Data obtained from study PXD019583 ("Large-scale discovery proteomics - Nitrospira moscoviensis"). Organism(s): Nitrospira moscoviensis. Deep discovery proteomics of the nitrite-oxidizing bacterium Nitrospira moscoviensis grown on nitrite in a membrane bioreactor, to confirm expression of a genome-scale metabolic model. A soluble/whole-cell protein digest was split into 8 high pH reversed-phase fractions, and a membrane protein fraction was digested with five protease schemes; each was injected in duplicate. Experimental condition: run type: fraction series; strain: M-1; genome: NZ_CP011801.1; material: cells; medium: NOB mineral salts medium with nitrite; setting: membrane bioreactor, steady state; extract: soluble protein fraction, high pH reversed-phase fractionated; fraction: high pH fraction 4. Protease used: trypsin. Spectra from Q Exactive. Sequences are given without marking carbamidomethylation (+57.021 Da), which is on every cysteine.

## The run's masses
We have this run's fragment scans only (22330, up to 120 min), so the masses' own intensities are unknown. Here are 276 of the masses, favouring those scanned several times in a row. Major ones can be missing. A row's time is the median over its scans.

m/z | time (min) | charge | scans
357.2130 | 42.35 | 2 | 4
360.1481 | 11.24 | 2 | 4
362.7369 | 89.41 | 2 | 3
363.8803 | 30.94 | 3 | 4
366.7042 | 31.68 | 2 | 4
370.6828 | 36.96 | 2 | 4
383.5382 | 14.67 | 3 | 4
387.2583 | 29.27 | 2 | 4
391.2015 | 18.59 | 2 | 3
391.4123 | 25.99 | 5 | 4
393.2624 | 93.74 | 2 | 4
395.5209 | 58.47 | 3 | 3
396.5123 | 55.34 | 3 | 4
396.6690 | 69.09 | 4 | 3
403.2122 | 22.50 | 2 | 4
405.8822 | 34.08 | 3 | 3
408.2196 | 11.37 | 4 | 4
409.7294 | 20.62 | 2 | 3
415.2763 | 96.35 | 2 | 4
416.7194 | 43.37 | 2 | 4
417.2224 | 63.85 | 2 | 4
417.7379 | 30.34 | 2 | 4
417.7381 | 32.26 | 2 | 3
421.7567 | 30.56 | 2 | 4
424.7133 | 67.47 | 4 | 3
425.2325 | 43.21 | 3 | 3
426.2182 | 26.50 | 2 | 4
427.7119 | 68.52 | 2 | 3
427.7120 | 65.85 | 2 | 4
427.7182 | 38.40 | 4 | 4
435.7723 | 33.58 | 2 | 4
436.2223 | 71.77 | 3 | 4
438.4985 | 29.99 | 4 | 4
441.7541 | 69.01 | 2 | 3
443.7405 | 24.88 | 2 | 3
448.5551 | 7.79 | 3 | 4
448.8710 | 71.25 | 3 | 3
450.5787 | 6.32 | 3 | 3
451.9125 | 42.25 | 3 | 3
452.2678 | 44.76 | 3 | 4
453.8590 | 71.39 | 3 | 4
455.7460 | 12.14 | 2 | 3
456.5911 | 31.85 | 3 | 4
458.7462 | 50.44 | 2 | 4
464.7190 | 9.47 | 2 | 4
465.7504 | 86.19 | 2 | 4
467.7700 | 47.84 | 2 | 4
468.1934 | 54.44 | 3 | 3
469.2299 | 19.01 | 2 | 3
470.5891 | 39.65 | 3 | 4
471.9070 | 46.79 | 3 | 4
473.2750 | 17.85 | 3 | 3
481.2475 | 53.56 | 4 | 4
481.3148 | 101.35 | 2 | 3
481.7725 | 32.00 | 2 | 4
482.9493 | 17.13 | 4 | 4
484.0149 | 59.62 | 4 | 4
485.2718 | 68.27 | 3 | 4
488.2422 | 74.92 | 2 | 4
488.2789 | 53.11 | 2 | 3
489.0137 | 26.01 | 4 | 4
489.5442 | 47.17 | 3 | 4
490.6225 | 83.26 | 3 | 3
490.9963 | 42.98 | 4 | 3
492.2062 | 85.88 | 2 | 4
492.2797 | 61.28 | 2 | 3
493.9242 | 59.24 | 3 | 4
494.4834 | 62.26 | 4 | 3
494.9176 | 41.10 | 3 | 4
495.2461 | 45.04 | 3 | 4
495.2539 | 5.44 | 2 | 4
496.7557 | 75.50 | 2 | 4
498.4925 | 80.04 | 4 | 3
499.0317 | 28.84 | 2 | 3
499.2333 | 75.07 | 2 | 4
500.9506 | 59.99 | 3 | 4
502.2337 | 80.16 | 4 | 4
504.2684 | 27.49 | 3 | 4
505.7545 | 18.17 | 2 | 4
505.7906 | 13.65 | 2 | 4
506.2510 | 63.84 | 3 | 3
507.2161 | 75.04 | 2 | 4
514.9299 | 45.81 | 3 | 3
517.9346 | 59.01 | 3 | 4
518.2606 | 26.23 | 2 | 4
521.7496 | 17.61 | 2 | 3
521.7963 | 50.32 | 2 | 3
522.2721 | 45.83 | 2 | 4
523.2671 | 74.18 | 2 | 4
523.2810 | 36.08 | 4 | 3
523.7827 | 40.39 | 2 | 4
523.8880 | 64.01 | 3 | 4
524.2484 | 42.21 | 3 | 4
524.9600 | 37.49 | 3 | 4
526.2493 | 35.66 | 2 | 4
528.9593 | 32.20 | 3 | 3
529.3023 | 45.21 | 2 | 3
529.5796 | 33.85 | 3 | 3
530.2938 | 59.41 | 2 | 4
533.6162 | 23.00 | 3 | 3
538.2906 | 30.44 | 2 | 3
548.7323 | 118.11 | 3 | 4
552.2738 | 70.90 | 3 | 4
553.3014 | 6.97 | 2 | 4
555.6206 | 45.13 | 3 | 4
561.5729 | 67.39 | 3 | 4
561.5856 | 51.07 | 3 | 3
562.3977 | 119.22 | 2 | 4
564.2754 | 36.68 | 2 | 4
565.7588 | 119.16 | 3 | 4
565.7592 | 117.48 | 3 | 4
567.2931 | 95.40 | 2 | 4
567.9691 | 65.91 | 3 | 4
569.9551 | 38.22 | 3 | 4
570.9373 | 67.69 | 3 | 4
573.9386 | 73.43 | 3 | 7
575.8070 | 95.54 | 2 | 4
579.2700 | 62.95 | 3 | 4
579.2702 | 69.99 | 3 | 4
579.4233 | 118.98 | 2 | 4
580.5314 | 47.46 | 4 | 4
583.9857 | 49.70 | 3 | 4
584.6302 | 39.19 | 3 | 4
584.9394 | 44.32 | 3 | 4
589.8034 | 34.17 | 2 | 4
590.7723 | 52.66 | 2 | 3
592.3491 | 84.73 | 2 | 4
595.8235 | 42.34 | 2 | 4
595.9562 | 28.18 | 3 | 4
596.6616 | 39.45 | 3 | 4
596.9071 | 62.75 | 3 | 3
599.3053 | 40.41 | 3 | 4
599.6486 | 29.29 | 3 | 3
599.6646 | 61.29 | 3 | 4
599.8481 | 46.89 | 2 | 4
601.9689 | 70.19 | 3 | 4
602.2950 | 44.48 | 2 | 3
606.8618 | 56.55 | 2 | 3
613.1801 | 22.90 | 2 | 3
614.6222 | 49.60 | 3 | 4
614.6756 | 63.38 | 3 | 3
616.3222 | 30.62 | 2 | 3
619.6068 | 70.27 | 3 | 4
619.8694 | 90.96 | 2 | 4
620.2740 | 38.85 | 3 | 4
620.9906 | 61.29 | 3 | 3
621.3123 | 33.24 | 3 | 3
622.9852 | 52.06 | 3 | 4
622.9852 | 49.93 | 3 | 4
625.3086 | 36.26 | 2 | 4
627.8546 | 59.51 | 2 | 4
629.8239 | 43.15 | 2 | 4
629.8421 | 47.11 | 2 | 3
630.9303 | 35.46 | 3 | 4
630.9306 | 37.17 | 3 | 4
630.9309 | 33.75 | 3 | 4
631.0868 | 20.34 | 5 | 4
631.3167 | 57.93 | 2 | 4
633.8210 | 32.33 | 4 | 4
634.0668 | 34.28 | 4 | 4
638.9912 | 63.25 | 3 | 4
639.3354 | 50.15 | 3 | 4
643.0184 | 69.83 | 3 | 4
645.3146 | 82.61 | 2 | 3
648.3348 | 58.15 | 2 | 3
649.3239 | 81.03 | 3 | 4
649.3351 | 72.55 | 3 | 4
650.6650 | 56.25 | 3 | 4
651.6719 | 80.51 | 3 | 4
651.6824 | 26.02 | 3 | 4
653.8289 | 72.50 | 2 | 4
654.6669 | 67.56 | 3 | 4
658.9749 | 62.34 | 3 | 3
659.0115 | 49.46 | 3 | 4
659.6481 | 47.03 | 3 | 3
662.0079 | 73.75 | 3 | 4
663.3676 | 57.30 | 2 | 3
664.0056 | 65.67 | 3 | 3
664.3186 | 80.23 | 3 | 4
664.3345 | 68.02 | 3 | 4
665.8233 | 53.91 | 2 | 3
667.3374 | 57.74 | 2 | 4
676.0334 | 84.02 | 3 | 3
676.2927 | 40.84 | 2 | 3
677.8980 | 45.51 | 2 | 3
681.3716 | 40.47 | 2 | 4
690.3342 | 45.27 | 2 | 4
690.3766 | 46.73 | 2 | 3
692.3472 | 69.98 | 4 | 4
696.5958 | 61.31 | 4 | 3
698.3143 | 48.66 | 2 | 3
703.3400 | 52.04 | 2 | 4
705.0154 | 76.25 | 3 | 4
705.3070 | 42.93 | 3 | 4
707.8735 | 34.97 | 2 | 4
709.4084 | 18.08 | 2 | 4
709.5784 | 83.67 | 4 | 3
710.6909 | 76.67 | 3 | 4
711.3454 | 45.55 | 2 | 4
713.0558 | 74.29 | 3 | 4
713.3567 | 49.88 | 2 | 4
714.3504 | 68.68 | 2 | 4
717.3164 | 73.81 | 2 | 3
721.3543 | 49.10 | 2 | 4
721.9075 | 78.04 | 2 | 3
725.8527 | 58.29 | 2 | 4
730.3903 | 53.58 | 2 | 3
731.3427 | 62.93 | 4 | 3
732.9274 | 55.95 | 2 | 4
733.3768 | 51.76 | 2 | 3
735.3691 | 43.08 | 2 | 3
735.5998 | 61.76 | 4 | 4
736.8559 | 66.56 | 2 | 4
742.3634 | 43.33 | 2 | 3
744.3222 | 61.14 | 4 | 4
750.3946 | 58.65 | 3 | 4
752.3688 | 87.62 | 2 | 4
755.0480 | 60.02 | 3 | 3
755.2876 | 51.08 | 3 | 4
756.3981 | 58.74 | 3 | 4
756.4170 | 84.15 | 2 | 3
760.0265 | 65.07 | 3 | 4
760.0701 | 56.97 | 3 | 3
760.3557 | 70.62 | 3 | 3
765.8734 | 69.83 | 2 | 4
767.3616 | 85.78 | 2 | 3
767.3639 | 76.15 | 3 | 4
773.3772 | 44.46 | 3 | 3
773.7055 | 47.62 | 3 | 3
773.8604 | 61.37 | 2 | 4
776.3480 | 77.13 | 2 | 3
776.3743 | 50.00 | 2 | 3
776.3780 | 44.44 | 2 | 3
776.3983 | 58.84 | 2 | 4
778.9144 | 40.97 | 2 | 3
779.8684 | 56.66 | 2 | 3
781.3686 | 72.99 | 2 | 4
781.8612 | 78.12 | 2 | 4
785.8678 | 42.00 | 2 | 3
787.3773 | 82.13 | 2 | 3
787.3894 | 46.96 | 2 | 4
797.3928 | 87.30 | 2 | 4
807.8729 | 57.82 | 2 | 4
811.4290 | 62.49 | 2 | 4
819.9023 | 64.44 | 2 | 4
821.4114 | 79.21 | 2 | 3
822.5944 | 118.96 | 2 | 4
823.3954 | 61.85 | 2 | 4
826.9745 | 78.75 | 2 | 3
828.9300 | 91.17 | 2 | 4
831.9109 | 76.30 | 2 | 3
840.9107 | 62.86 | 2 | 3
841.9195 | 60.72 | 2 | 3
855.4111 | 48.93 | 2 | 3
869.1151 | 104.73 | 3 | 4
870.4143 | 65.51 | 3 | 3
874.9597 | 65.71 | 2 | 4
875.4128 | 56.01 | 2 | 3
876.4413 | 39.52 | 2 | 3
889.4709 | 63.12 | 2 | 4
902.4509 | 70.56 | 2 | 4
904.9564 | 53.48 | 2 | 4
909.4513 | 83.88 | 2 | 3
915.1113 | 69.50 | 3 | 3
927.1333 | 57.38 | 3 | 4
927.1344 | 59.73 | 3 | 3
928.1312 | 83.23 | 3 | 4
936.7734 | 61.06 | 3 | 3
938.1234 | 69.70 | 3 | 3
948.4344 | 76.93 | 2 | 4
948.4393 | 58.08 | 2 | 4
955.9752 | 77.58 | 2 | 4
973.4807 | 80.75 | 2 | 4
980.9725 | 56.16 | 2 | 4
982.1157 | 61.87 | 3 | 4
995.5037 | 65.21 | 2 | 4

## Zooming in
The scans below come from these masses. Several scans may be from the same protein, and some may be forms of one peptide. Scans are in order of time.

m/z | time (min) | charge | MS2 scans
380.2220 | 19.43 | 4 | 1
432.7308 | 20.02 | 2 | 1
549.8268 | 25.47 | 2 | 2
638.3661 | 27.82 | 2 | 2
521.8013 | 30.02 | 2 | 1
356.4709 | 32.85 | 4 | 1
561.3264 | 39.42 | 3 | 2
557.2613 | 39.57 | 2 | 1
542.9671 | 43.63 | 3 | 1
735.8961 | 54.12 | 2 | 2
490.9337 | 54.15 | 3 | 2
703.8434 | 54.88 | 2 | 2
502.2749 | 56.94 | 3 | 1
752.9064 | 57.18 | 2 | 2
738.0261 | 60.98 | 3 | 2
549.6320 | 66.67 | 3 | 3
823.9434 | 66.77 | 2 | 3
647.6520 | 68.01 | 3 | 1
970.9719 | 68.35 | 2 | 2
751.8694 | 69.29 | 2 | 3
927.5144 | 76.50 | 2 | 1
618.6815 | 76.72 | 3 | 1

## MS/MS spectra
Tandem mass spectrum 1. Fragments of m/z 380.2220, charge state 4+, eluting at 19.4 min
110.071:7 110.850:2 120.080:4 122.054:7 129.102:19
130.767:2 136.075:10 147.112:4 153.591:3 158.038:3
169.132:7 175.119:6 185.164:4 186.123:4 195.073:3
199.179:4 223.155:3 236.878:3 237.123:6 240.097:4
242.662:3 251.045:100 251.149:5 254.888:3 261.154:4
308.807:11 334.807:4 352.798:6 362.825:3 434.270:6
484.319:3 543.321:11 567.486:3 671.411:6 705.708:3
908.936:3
Potential peptides:
  SSTYIVPVKPGKGGK (confidence 90%)
From: Uncharacterized protein (NITMOv2_2386, A0A0K2GCW2)
Peaks accounted for: 129.102 y1-H2O, 136.075 immonium Y, 147.112 y1, 186.123 y2-H2O, 261.154 y3, 434.270 y9^2+, 543.321 y6, 671.411 y7

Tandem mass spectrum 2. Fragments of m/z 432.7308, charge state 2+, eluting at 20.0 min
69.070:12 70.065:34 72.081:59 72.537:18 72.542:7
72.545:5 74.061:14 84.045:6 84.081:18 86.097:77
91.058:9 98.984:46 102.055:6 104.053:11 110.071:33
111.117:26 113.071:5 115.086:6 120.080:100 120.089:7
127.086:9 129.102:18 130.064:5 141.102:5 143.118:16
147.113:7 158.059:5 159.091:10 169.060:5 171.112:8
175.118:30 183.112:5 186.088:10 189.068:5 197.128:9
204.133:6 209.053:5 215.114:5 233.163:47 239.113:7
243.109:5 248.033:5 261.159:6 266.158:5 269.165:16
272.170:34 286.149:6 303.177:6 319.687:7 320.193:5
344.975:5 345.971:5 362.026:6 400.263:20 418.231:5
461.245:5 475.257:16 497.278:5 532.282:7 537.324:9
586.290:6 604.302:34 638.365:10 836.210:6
Potential peptides:
  FLEATQR (confidence 95%)
From: Uncharacterized protein (NITMOv2_4765, A0A0K2GJV5)
Peaks accounted for: 74.061 immonium T, 84.045 immonium E-H2O, 86.097 immonium L/I, 102.055 immonium E, 120.080 immonium F, 175.118 y1, 233.163 a2, 261.159 b2, 286.149 y2-NH3, 303.177 y2, 461.245 b4, 475.257 y4, 586.290 y5-H2O, 604.302 y5

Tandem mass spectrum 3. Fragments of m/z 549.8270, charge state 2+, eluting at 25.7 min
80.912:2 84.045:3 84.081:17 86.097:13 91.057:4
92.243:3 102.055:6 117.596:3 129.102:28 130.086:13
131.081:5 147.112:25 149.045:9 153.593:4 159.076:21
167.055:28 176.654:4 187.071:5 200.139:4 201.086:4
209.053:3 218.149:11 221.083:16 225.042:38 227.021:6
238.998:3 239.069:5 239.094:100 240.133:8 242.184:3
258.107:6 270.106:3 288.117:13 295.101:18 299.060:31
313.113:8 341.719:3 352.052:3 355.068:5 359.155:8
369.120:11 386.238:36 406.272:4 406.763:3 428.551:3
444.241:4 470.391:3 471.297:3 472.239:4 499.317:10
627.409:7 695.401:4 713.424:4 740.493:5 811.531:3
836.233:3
Potential peptides:
  TGEALKIPAAK (confidence 99%)
From: HU, DNA-binding transcriptional regulator, beta subunit (hupB, A0A0K2G735)
Peaks accounted for: 84.045 immonium E-H2O, 84.081 immonium K-NH3, 86.097 immonium L/I, 102.055 immonium E, 129.102 y1-H2O, 130.086 y1-NH3, 131.081 a2, 147.112 y1, 159.076 b2, 200.139 y2-H2O, 218.149 y2, 240.133 int. PAA, 258.107 int. GEA, 270.106 b3-H2O, 288.117 b3, 359.155 b4, 386.238 y4, 406.272 y8^2+, 444.241 a5, 472.239 b5, 499.317 y5, 627.409 y6, 695.401 b7-H2O, 713.424 b7, 740.493 y7, 811.531 y8

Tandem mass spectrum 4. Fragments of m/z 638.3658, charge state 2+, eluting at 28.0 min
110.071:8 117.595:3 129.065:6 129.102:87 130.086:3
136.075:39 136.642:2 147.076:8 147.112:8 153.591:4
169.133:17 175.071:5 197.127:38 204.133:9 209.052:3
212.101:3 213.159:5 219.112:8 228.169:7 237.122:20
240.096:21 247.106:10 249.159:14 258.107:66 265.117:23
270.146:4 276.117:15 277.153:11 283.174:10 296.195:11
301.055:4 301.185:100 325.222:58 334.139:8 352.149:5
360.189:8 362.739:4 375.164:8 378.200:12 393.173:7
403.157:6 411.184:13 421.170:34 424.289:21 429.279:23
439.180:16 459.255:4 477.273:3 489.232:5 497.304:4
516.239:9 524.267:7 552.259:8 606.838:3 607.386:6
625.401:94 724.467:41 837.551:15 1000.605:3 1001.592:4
Relative to scan 1, the neutral mass is about 242.14 Da lighter. Shared peaks include scan 1's y1. Shifted by that mass: scan 1's y6 to 301.185 (y3 here), y7 to 429.279 (y4 here).
Potential peptides:
  SSTYIVPVKPGK (confidence 99%)
From: Uncharacterized protein (NITMOv2_2386, A0A0K2GCW2)
Peaks accounted for: 129.102 y1-H2O, 130.086 y1-NH3, 136.075 immonium Y, 147.076 a2, 147.112 y1, 169.133 int. VP-CO, 175.071 b2, 197.127 int. VP, 204.133 y2, 213.159 int. IV, 228.169 int. VK, 237.122 int. TY-CO, 247.106 int. TY-H2O, 249.159 int. YI-CO, 258.107 b3-H2O, 265.117 int. TY, 276.117 b3, 277.153 int. YI, 283.174 y3-H2O, 296.195 int. VPV, 301.185 y3, 325.222 int. PVK, 334.139 int. STY-H2O, 352.149 int. STY, 360.189 int. TYI-H2O, 362.739 y7^2+, 378.200 int. TYI, 411.184 a4, 421.170 b4-H2O, 424.289 int. VPVK, 429.279 y4, 439.180 b4, 524.267 a5, 552.259 b5, 625.401 y6, 724.467 y7, 837.551 y8, 1000.605 y9

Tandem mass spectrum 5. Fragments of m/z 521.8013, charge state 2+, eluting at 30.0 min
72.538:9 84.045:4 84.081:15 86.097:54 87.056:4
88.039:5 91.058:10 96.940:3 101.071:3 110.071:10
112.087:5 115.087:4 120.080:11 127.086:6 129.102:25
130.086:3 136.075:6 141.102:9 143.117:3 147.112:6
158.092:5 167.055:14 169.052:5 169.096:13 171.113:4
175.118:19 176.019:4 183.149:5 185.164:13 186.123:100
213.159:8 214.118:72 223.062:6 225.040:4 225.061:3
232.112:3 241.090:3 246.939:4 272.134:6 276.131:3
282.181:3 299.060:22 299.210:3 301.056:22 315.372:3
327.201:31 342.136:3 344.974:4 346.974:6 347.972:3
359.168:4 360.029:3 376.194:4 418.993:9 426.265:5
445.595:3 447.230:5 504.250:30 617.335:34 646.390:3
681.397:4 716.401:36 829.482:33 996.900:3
Potential peptides:
  NVIVIGASNR (confidence 99%)
From: Proteasome-associated ATPase (arc, A0A0K2GG68)
Peaks accounted for: 86.097 immonium L/I, 87.056 a1, 112.087 immonium R-NH3, 143.117 int. IG-CO, 158.092 y1-NH3, 171.113 int. IG, 175.118 y1, 185.164 int. VI-CO, 186.123 a2, 213.159 int. VI, 214.118 b2, 272.134 y2-NH3, 299.210 a3, 327.201 b3, 359.168 y3-NH3, 376.194 y3, 426.265 b4, 447.230 y4, 504.250 y5, 617.335 y6, 716.401 y7, 829.482 y8

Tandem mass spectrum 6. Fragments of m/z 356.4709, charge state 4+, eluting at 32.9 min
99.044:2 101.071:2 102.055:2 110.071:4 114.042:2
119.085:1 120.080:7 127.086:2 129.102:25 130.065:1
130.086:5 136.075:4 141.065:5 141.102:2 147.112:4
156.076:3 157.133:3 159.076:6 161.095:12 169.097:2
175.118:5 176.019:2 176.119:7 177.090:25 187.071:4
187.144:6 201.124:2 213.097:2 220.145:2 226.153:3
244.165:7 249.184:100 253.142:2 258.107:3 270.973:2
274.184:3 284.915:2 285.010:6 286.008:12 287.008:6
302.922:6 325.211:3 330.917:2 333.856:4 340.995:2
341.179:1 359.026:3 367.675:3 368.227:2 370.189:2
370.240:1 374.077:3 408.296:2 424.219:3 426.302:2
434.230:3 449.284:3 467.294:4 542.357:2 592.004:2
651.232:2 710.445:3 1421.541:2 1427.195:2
Against scan 3, this peptide measures about 324.22 Da heavier. The peaks in common include scan 3's b2 and y1. Shifted by that mass: scan 3's y2 to 542.357 (y5 here), y4 to 710.445 (y7 here).
Potential peptides:
  TGEALKIPAAKVPK (confidence 90%)
From: HU, DNA-binding transcriptional regulator, beta subunit (hupB, A0A0K2G735)
Peaks accounted for: 102.055 immonium E, 129.102 y1-H2O, 130.086 y1-NH3, 141.065 b2-H2O, 147.112 y1, 159.076 b2, 226.153 y2-H2O, 244.165 y2, 542.357 y5, 710.445 y7

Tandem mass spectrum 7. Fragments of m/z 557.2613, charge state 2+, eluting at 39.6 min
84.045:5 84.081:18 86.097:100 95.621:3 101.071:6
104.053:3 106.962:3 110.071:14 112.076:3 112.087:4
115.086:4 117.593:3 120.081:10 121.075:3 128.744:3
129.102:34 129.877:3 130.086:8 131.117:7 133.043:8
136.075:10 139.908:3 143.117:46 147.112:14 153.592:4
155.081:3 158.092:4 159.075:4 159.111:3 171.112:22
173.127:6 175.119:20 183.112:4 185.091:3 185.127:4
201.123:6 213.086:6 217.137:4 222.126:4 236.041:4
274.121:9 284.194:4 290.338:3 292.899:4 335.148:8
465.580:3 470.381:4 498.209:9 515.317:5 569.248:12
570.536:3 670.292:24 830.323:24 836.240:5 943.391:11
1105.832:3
Potential peptides:
  GILCTAYCR (confidence 99%)
From: N-acetyl-gamma-glutamyl-phosphate reductase (argC, A0A0K2GB54)
Peaks accounted for: 86.097 immonium L/I, 112.087 immonium R-NH3, 133.043 immonium C(cam), 136.075 immonium Y, 143.117 a2, 158.092 y1-NH3, 171.112 b2, 175.119 y1, 274.121 int. LC, 284.194 b3, 335.148 y2, 498.209 y3, 569.248 y4, 670.292 y5, 830.323 y6

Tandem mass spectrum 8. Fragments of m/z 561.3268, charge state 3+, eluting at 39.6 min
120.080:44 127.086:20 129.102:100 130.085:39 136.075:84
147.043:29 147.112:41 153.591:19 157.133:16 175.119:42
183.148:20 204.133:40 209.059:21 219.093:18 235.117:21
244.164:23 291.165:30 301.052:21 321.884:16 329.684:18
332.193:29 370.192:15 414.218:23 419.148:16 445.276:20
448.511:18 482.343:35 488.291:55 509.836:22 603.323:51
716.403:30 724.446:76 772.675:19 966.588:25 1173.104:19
Potential peptides:
  RLIVQGGIELDGQKR (confidence 90%)
From: Tyrosine--tRNA ligase (tyrS, A0A0K2GCB0)
Peaks accounted for: 127.086 b2-NH3^2+, 175.119 y1, 414.218 y7-H2O^2+, 482.343 b4, 488.291 y4, 603.323 y5, 716.403 y6, 724.446 b7, 966.588 b9

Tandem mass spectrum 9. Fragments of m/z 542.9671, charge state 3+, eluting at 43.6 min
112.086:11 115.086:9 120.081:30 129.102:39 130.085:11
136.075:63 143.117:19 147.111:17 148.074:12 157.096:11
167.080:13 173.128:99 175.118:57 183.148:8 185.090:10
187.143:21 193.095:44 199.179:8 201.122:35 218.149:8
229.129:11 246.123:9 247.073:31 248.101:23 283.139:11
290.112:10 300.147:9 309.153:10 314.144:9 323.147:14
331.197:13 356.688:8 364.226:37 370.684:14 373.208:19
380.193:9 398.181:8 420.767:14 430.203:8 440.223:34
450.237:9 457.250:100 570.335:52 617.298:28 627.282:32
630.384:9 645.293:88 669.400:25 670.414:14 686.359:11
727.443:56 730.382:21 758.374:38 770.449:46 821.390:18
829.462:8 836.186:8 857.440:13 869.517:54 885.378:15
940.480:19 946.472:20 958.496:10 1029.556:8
Potential peptides:
  RSDANTIVTVLPGQR (confidence 99%)
From: Tyrosine--tRNA ligase (tyrS, A0A0K2GCB0)
Peaks accounted for: 112.086 immonium R-NH3, 173.128 int. VT-CO, 175.118 y1, 201.122 int. VT, 229.129 y4^2+, 283.139 int. PGQ, 314.144 b6-H2O^2+, 323.147 b6^2+, 370.684 b7-H2O^2+, 430.203 b4, 440.223 y4-NH3, 457.250 y4, 570.335 y5, 617.298 a6, 627.282 b6-H2O, 645.293 b6, 669.400 y6, 730.382 a7, 758.374 b7, 770.449 y7, 857.440 b8, 869.517 y8, 940.480 b9-H2O, 958.496 b9

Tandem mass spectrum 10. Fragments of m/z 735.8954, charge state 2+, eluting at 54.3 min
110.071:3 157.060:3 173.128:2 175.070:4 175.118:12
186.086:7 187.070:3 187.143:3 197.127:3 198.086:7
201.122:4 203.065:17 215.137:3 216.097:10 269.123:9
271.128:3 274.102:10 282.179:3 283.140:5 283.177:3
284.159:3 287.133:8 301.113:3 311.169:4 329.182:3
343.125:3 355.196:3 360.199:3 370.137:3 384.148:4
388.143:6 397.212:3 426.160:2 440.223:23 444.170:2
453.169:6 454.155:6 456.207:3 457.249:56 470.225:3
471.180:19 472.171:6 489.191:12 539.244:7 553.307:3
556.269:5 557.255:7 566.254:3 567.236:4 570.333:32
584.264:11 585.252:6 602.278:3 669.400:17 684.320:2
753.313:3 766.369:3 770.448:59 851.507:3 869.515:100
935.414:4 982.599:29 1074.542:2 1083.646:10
Relative to scan 9, the neutral mass is about 156.10 Da lighter. The peaks in common include that scan's y1, y4, y5, y6, y7 and y8. Shifted by that mass: scan 9's b4 to 274.102 (b3 here), b6 to 489.191 (b5 here), b7 to 602.278 (b6 here).
Potential peptides:
  SDANTIVTVLPGQR (confidence 99%)
From: Tyrosine--tRNA ligase (tyrS, A0A0K2GCB0)
Peaks accounted for: 173.128 int. VT-CO, 175.070 a2, 175.118 y1, 186.086 int. AN, 187.070 int. DA, 187.143 int. TI-CO, 197.127 int. TI-H2O, 198.086 int. NT-H2O, 201.122 int. VT, 203.065 b2, 215.137 int. TI, 216.097 int. NT, 269.123 int. ANT-H2O, 274.102 b3, 283.140 int. PGQ, 287.133 int. ANT, 301.113 int. DAN, 311.169 int. NTI-H2O, 329.182 int. NTI, 360.199 y3, 370.137 b4-H2O, 388.143 b4, 440.223 y4-NH3, 457.249 y4, 471.180 b5-H2O, 489.191 b5, 553.307 y5-NH3, 570.333 y5, 584.264 b6-H2O, 585.252 b6-NH3, 602.278 b6, 669.400 y6, 684.320 b7-NH3, 770.448 y7, 851.507 y8-H2O, 869.515 y8, 982.599 y9, 1083.646 y10

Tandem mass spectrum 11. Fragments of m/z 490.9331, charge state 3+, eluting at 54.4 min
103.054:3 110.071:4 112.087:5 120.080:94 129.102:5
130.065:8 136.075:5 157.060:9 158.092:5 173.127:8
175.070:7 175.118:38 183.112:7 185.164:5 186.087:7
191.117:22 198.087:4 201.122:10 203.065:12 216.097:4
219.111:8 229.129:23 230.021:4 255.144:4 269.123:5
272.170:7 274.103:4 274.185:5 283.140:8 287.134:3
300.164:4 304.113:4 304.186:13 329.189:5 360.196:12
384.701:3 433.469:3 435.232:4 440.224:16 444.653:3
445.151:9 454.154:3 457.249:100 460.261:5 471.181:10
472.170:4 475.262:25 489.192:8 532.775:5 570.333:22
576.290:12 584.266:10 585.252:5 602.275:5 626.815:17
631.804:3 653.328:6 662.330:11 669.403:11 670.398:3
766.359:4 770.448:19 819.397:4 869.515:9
The same neutral mass as scan 10, in a different charge state and at about the same time. The peaks in common include that scan's b6, y1, y3, y4, y5, y6, y7 and y8.
Potential peptides:
  SDANTIVTVLPGQR (confidence 99%)
From: Tyrosine--tRNA ligase (tyrS, A0A0K2GCB0)
Peaks accounted for: 112.087 immonium R-NH3, 158.092 y1-NH3, 173.127 int. VT-CO, 175.070 a2, 175.118 y1, 183.112 int. VT-H2O, 186.087 int. AN, 198.087 int. NT-H2O, 201.122 int. VT, 203.065 b2, 216.097 int. NT, 229.129 y4^2+, 269.123 int. ANT-H2O, 274.103 b3, 283.140 int. PGQ, 287.134 int. ANT, 360.196 y3, 440.224 y4-NH3, 457.249 y4, 471.181 b5-H2O, 489.192 b5, 570.333 y5, 584.266 b6-H2O, 585.252 b6-NH3, 602.275 b6, 669.403 y6, 770.448 y7, 869.515 y8

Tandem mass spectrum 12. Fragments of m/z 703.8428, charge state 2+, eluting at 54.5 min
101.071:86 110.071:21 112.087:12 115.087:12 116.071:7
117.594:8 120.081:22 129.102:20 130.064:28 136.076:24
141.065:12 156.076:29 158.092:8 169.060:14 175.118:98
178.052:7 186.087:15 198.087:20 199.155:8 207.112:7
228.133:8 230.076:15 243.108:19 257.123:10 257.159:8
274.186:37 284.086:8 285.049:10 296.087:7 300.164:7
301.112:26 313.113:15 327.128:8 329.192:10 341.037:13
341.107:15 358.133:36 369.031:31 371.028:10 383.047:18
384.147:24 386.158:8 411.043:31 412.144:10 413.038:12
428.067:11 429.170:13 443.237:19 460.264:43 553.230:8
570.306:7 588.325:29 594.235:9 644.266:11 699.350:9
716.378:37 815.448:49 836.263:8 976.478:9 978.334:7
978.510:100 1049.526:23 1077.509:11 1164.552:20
Potential peptides: no confident match

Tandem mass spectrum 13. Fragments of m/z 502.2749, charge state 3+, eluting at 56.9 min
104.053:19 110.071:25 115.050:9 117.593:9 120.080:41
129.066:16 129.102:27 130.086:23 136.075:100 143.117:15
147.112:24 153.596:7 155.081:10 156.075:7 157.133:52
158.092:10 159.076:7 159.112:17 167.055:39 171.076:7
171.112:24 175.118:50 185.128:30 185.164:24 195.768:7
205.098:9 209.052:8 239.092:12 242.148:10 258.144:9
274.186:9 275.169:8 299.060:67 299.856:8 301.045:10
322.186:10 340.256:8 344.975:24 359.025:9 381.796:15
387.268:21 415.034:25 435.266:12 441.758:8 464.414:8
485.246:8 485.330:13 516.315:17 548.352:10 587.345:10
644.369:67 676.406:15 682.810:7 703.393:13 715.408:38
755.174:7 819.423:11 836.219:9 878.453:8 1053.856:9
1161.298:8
Potential peptides:
  VAIAGASGYAGAELVR (confidence 99%)
From: N-acetyl-gamma-glutamyl-phosphate reductase (argC, A0A0K2GB54)
Peaks accounted for: 136.075 immonium Y, 143.117 a2, 158.092 y1-NH3, 171.112 b2, 175.118 y1, 242.148 int. IAG, 274.186 y2, 387.268 y3, 516.315 y4, 587.345 y5, 644.369 y6, 715.408 y7

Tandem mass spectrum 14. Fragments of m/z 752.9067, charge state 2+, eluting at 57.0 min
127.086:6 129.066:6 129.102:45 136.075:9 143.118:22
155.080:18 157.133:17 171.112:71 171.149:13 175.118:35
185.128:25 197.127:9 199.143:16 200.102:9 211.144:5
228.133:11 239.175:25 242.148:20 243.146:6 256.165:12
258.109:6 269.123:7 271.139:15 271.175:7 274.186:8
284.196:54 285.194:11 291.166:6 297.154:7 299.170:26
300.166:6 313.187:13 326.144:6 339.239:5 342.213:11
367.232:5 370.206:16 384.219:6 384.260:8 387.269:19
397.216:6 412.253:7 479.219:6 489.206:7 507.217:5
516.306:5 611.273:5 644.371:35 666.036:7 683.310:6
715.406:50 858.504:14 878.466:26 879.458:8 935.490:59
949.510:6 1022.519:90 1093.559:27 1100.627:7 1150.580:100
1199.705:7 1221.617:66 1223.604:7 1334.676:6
The same neutral mass as scan 13, at another charge and at about the same time. The peaks in common include scan 13's b2, y1, y2, y3, y4, y6 and y7.
Potential peptides:
  VAIAGASGYAGAELVR (confidence 99%)
From: N-acetyl-gamma-glutamyl-phosphate reductase (argC, A0A0K2GB54)
Peaks accounted for: 129.066 int. AG, 136.075 immonium Y, 143.118 a2, 157.133 int. AI-CO, 171.112 b2, 175.118 y1, 185.128 int. AI, 200.102 int. AGA, 242.148 int. IAG, 256.165 int. AIA, 258.109 int. GAE, 274.186 y2, 284.196 b3, 313.187 int. AIAG, 384.260 a5, 387.269 y3, 412.253 b5, 516.306 y4, 644.371 y6, 715.406 y7, 878.466 y8, 935.490 y9, 1022.519 y10, 1093.559 y11, 1150.580 y12, 1221.617 y13

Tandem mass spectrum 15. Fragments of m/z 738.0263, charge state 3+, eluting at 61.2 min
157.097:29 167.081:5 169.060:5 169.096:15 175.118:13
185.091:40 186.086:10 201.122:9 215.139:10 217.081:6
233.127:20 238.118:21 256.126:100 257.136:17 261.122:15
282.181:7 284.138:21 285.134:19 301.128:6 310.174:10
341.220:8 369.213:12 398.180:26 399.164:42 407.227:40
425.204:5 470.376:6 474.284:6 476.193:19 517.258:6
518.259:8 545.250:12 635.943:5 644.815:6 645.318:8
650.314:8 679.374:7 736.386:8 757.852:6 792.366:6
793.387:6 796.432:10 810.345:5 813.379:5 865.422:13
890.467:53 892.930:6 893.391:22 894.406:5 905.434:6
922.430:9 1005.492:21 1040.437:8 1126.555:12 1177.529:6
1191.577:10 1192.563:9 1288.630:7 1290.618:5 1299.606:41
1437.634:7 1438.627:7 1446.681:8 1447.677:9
Potential peptides:
  SPALPYHFPEAHESLEPYK (confidence 99%)
From: N-acetyl-gamma-glutamyl-phosphate reductase (argC, A0A0K2GB54)
Peaks accounted for: 157.097 a2, 167.081 b2-H2O, 169.096 int. PA, 185.091 b2, 201.122 int. SL, 217.081 int. ES, 233.127 int. PY-CO, 238.118 b3-H2O, 256.126 b3, 257.136 int. HF-CO, 261.122 int. PY, 282.181 int. PAL, 285.134 int. HF, 301.128 int. YH, 310.174 y2, 369.213 b4, 398.180 int. PYH, 407.227 y3, 518.259 y4-H2O, 545.250 int. PYHF, 650.314 y11^2+, 736.386 y6, 792.366 y13^2+, 865.422 y7, 894.406 b16-H2O^2+, 922.430 y15^2+, 1005.492 y17-H2O^2+, 1192.563 b11-H2O, 1299.606 y11, 1446.681 y12, 1447.677 y12 isotope

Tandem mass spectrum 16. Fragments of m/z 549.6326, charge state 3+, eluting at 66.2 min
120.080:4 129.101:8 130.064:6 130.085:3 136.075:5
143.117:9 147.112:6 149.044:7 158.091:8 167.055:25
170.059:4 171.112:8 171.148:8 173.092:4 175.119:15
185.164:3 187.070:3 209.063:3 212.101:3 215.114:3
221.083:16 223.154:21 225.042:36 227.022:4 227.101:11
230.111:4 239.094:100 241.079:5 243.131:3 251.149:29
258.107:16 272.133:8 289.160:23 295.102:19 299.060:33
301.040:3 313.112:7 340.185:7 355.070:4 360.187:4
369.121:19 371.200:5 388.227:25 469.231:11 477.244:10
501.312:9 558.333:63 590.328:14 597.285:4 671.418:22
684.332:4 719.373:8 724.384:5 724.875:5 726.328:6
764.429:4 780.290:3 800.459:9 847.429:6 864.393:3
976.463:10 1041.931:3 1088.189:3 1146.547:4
Potential peptides:
  HIPEIEQELGIVGGR (confidence 99%)
From: N-acetyl-gamma-glutamyl-phosphate reductase (argC, A0A0K2GB54)
Peaks accounted for: 158.091 y1-NH3, 175.119 y1, 215.114 y2-NH3, 223.154 a2, 251.149 b2, 272.133 y3-NH3, 289.160 y3, 340.185 int. IPE, 360.187 b6^2+, 371.200 y4-NH3, 388.227 y4, 469.231 int. PEIE, 477.244 b4, 501.312 y5, 558.333 y6, 590.328 b5, 597.285 int. PEIEQ, 671.418 y7, 719.373 b6, 726.328 int. PEIEQE, 800.459 y8, 847.429 b7, 976.463 b8

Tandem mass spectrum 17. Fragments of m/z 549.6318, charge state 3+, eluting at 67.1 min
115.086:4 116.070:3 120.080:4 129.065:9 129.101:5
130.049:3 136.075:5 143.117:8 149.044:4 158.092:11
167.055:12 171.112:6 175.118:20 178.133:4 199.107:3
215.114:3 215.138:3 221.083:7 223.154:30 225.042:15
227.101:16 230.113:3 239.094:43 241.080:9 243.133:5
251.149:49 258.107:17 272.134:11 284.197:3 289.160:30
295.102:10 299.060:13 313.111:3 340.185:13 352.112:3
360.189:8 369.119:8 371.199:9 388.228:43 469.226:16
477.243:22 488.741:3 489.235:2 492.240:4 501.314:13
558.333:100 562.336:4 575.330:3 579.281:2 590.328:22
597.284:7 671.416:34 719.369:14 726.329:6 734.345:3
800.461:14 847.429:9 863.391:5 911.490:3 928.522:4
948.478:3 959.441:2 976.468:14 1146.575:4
The same precursor as scan 16. The peaks in common include that scan's b8, y1, y3, y4, y5, y6, y7 and y8.
Potential peptides:
  HIPEIEQELGIVGGR (confidence 99%)
From: N-acetyl-gamma-glutamyl-phosphate reductase (argC, A0A0K2GB54)
Peaks accounted for: 143.117 int. LG-CO, 158.092 y1-NH3, 171.112 int. LG, 175.118 y1, 199.107 int. PE-CO, 215.114 y2-NH3, 215.138 int. EI-CO, 223.154 a2, 227.101 int. PE, 230.113 int. EQ-CO, 243.133 int. EI, 251.149 b2, 258.107 int. EQ, 272.134 y3-NH3, 284.197 int. LGI, 289.160 y3, 340.185 int. IPE, 360.189 b6^2+, 371.199 y4-NH3, 388.228 y4, 469.226 int. PEIE, 477.243 b4, 488.741 b8^2+, 501.314 y5, 558.333 y6, 562.336 a5, 590.328 b5, 597.284 int. PEIEQ, 671.416 y7, 719.369 b6, 726.329 int. PEIEQE, 800.461 y8, 847.429 b7, 911.490 y9-NH3, 928.522 y9, 948.478 a8, 959.441 b8-NH3, 976.468 b8, 1146.575 b10

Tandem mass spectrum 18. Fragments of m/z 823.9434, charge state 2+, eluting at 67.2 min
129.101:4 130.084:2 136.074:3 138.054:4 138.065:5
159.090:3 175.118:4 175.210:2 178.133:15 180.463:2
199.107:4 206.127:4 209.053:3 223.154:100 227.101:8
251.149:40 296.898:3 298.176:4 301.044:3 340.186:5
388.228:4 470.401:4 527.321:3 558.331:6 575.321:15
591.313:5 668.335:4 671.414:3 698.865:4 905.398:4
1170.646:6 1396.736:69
Same neutral mass as scan 17, at another charge and at about the same time. Recurring here: scan 17's b2, y1, y4, y6 and y7.
Potential peptides:
  HIPEIEQELGIVGGR (confidence 90%)
From: N-acetyl-gamma-glutamyl-phosphate reductase (argC, A0A0K2GB54)
Peaks accounted for: 175.118 y1, 199.107 int. PE-CO, 223.154 a2, 227.101 int. PE, 251.149 b2, 340.186 int. IPE, 388.228 y4, 558.331 y6, 671.414 y7, 698.865 y13^2+, 1170.646 y11, 1396.736 y13

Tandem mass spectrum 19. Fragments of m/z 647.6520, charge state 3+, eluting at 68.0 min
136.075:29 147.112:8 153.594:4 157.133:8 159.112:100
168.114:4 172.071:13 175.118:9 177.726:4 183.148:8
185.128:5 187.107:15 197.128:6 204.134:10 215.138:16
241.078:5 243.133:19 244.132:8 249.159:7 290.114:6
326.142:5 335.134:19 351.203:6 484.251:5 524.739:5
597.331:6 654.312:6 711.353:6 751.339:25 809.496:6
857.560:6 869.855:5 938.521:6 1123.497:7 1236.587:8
Potential peptides:
  SVGNYIALEDKPGDMFGK (confidence 99%)
From: Tyrosine--tRNA ligase (tyrS, A0A0K2GCB0)
Peaks accounted for: 136.075 immonium Y, 147.112 y1, 157.133 int. IA-CO, 159.112 a2, 172.071 int. GN, 185.128 int. IA, 187.107 b2, 204.134 y2, 215.138 int. LE-CO, 243.133 int. LE, 244.132 b3, 335.134 int. GNY, 351.203 y3, 654.312 y12^2+, 751.339 y7, 1123.497 y10, 1236.587 y11

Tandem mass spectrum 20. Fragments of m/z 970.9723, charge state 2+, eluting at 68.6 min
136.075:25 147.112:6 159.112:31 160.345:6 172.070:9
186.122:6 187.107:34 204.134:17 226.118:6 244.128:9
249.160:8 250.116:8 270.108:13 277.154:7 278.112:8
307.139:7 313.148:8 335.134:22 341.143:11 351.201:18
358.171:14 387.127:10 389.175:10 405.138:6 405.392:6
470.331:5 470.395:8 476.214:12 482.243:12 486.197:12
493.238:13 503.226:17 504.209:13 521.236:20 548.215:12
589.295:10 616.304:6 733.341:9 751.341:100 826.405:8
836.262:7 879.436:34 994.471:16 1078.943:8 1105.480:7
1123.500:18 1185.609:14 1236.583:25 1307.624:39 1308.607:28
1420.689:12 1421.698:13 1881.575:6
Same neutral mass as scan 19, in a different charge state. Recurring here: that scan's b2, b3, y1, y2, y3, y7, y10 and y11.
Potential peptides:
  SVGNYIALEDKPGDMFGK (confidence 99%)
From: Tyrosine--tRNA ligase (tyrS, A0A0K2GCB0)
Peaks accounted for: 136.075 immonium Y, 147.112 y1, 159.112 a2, 172.070 int. GN, 186.122 y2-H2O, 187.107 b2, 204.134 y2, 226.118 b3-H2O, 244.128 b3, 249.160 int. YI-CO, 250.116 int. NY-CO, 270.108 int. PGD, 277.154 int. YI, 278.112 int. NY, 335.134 int. GNY, 341.143 b4-NH3, 351.201 y3, 358.171 b4, 482.243 y4, 493.238 a5, 503.226 b5-H2O, 504.209 b5-NH3, 521.236 b5, 548.215 int. PGDMF, 616.304 b6-H2O, 733.341 y7-H2O, 751.341 y7, 879.436 y8, 994.471 y9, 1105.480 y10-H2O, 1123.500 y10, 1236.583 y11, 1307.624 y12

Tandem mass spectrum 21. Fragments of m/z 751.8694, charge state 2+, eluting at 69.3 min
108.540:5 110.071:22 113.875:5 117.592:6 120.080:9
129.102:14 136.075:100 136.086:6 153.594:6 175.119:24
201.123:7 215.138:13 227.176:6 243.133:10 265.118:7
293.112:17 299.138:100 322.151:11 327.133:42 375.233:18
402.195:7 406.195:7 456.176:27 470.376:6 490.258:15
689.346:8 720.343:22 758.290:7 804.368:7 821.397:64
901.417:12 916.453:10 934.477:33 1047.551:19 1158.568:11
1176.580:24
Potential peptides:
  YYELLTTEDLSR (confidence 99%)
From: Tyrosine--tRNA ligase (tyrS, A0A0K2GCB0)
Peaks accounted for: 136.075 immonium Y, 175.119 y1, 201.123 int. LS, 215.138 int. LT, 227.176 int. LL, 243.133 int. EL, 265.118 int. YE-CO, 293.112 int. YE, 299.138 a2, 327.133 b2, 375.233 y3, 402.195 y7-H2O^2+, 406.195 int. YEL, 456.176 b3, 490.258 y4, 720.343 y6, 804.368 y7-NH3, 821.397 y7, 916.453 y8-H2O, 934.477 y8, 1047.551 y9

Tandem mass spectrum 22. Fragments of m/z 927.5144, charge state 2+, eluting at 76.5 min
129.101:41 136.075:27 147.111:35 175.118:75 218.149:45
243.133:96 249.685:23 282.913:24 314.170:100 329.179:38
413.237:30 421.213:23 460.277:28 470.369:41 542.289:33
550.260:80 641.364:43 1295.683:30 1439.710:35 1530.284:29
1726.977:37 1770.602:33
Potential peptides:
  KGQEVVLNEALNVIEAK (confidence 90%)
From: Proteasome-associated ATPase (arc, A0A0K2GG68)
Peaks accounted for: 129.101 y1-H2O, 147.111 y1, 218.149 y2, 314.170 int. EAL, 329.179 y3-H2O, 413.237 int. VIEA, 460.277 y4, 542.289 b5, 641.364 b6, 1295.683 b12

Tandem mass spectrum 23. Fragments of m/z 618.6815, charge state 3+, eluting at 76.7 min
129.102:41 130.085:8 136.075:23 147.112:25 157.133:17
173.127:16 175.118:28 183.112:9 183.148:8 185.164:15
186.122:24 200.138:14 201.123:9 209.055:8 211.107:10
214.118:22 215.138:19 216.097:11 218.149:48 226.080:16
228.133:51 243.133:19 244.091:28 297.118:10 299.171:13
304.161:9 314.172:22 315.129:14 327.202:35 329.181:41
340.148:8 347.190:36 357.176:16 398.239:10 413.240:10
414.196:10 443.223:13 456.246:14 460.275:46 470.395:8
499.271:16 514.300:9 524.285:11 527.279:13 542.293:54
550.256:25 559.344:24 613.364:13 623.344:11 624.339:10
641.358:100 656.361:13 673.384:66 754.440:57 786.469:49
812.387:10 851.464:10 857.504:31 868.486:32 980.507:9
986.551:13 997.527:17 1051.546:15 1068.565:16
The same neutral mass as scan 22, at another charge and at about the same time. Recurring here: that scan's b5, b6, y1, y2 and y4.
Potential peptides:
  KGQEVVLNEALNVIEAK (confidence 99%)
From: Proteasome-associated ATPase (arc, A0A0K2GG68)
Peaks accounted for: 129.102 y1-H2O, 130.085 y1-NH3, 147.112 y1, 186.122 b2, 200.138 y2-H2O, 201.123 y2-NH3, 214.118 int. NV, 216.097 int. NE-CO, 218.149 y2, 226.080 int. NE-H2O, 228.133 int. LN, 244.091 int. NE, 297.118 int. GQE-H2O, 299.171 int. ALN, 315.129 int. GQE, 327.202 int. VLN, 329.181 y3-H2O, 347.190 y3, 357.176 int. QEV, 398.239 int. ALNV, 414.196 int. GQEV, 443.223 b4, 456.246 int. QEVV, 460.275 y4, 499.271 b9^2+, 514.300 a5, 524.285 b5-H2O, 542.293 b5, 559.344 y5, 613.364 a6, 623.344 b6-H2O, 624.339 b6-NH3, 641.358 b6, 656.361 y6-NH3, 673.384 y6, 754.440 b7, 786.469 y7, 851.464 b8-NH3, 857.504 y8, 868.486 b8, 980.507 b9-NH3, 986.551 y9, 997.527 b9, 1051.546 b10-NH3, 1068.565 b10
Looks chimeric with: IEAVLAEANQYVPYDR, charge 3, m/z 617.65; its peaks: 175.118 y1, 243.133 b2, 314.172 b3, 413.240 b4, 550.256 y4, 812.387 y6

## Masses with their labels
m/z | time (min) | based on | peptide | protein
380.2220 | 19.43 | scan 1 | SSTYIVPVKPGKGGK | Uncharacterized protein (A0A0K2GCW2)
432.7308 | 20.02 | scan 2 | FLEATQR | Uncharacterized protein (A0A0K2GJV5)
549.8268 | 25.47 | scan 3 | TGEALKIPAAK | hupB
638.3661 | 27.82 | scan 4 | SSTYIVPVKPGK | Uncharacterized protein (A0A0K2GCW2)
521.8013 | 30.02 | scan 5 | NVIVIGASNR | arc
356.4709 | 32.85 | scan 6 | TGEALKIPAAKVPK | hupB
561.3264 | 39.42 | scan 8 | RLIVQGGIELDGQKR | tyrS
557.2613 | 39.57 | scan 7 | GILCTAYCR | argC
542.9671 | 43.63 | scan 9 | RSDANTIVTVLPGQR | tyrS
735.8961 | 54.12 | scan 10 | SDANTIVTVLPGQR | tyrS
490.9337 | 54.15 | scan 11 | SDANTIVTVLPGQR | tyrS
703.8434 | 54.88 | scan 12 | unassigned | -
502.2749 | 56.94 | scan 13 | VAIAGASGYAGAELVR | argC
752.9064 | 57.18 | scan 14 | VAIAGASGYAGAELVR | argC
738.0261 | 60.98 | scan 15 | SPALPYHFPEAHESLEPYK | argC
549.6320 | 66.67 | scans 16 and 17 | HIPEIEQELGIVGGR | argC
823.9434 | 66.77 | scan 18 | HIPEIEQELGIVGGR | argC
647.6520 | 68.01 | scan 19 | SVGNYIALEDKPGDMFGK | tyrS
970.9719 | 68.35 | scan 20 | SVGNYIALEDKPGDMFGK | tyrS
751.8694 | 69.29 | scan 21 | YYELLTTEDLSR | tyrS
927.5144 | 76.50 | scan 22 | KGQEVVLNEALNVIEAK | arc
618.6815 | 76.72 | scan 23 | KGQEVVLNEALNVIEAK | arc

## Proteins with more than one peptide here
- Scans 1 and 4: 2 peptides of Uncharacterized protein (NITMOv2_2386, A0A0K2GCW2). These scans cover residues 55-69 of its 104 residues.
- Scans 3 and 6: 2 peptides of HU, DNA-binding transcriptional regulator, beta subunit (hupB, A0A0K2G735). These scans cover residues 65-78 of its 90 residues.
- Scans 5, 22 and 23: 2 peptides of Proteasome-associated ATPase (arc, A0A0K2GG68). These scans cover residues 141-157 and 391-400 of its 589 residues.
- Scans 7, 13, 14, 15, 16, 17 and 18: 4 peptides of N-acetyl-gamma-glutamyl-phosphate reductase (argC, A0A0K2GB54). These scans cover residues 6-21, 189-207, 213-227 and 245-253 of its 349 residues.
- Scans 8, 9, 10, 11, 19, 20 and 21: 5 peptides of Tyrosine--tRNA ligase (tyrS, A0A0K2GCB0). These scans cover residues 234-251, 263-274 and 358-386 of its 403 residues.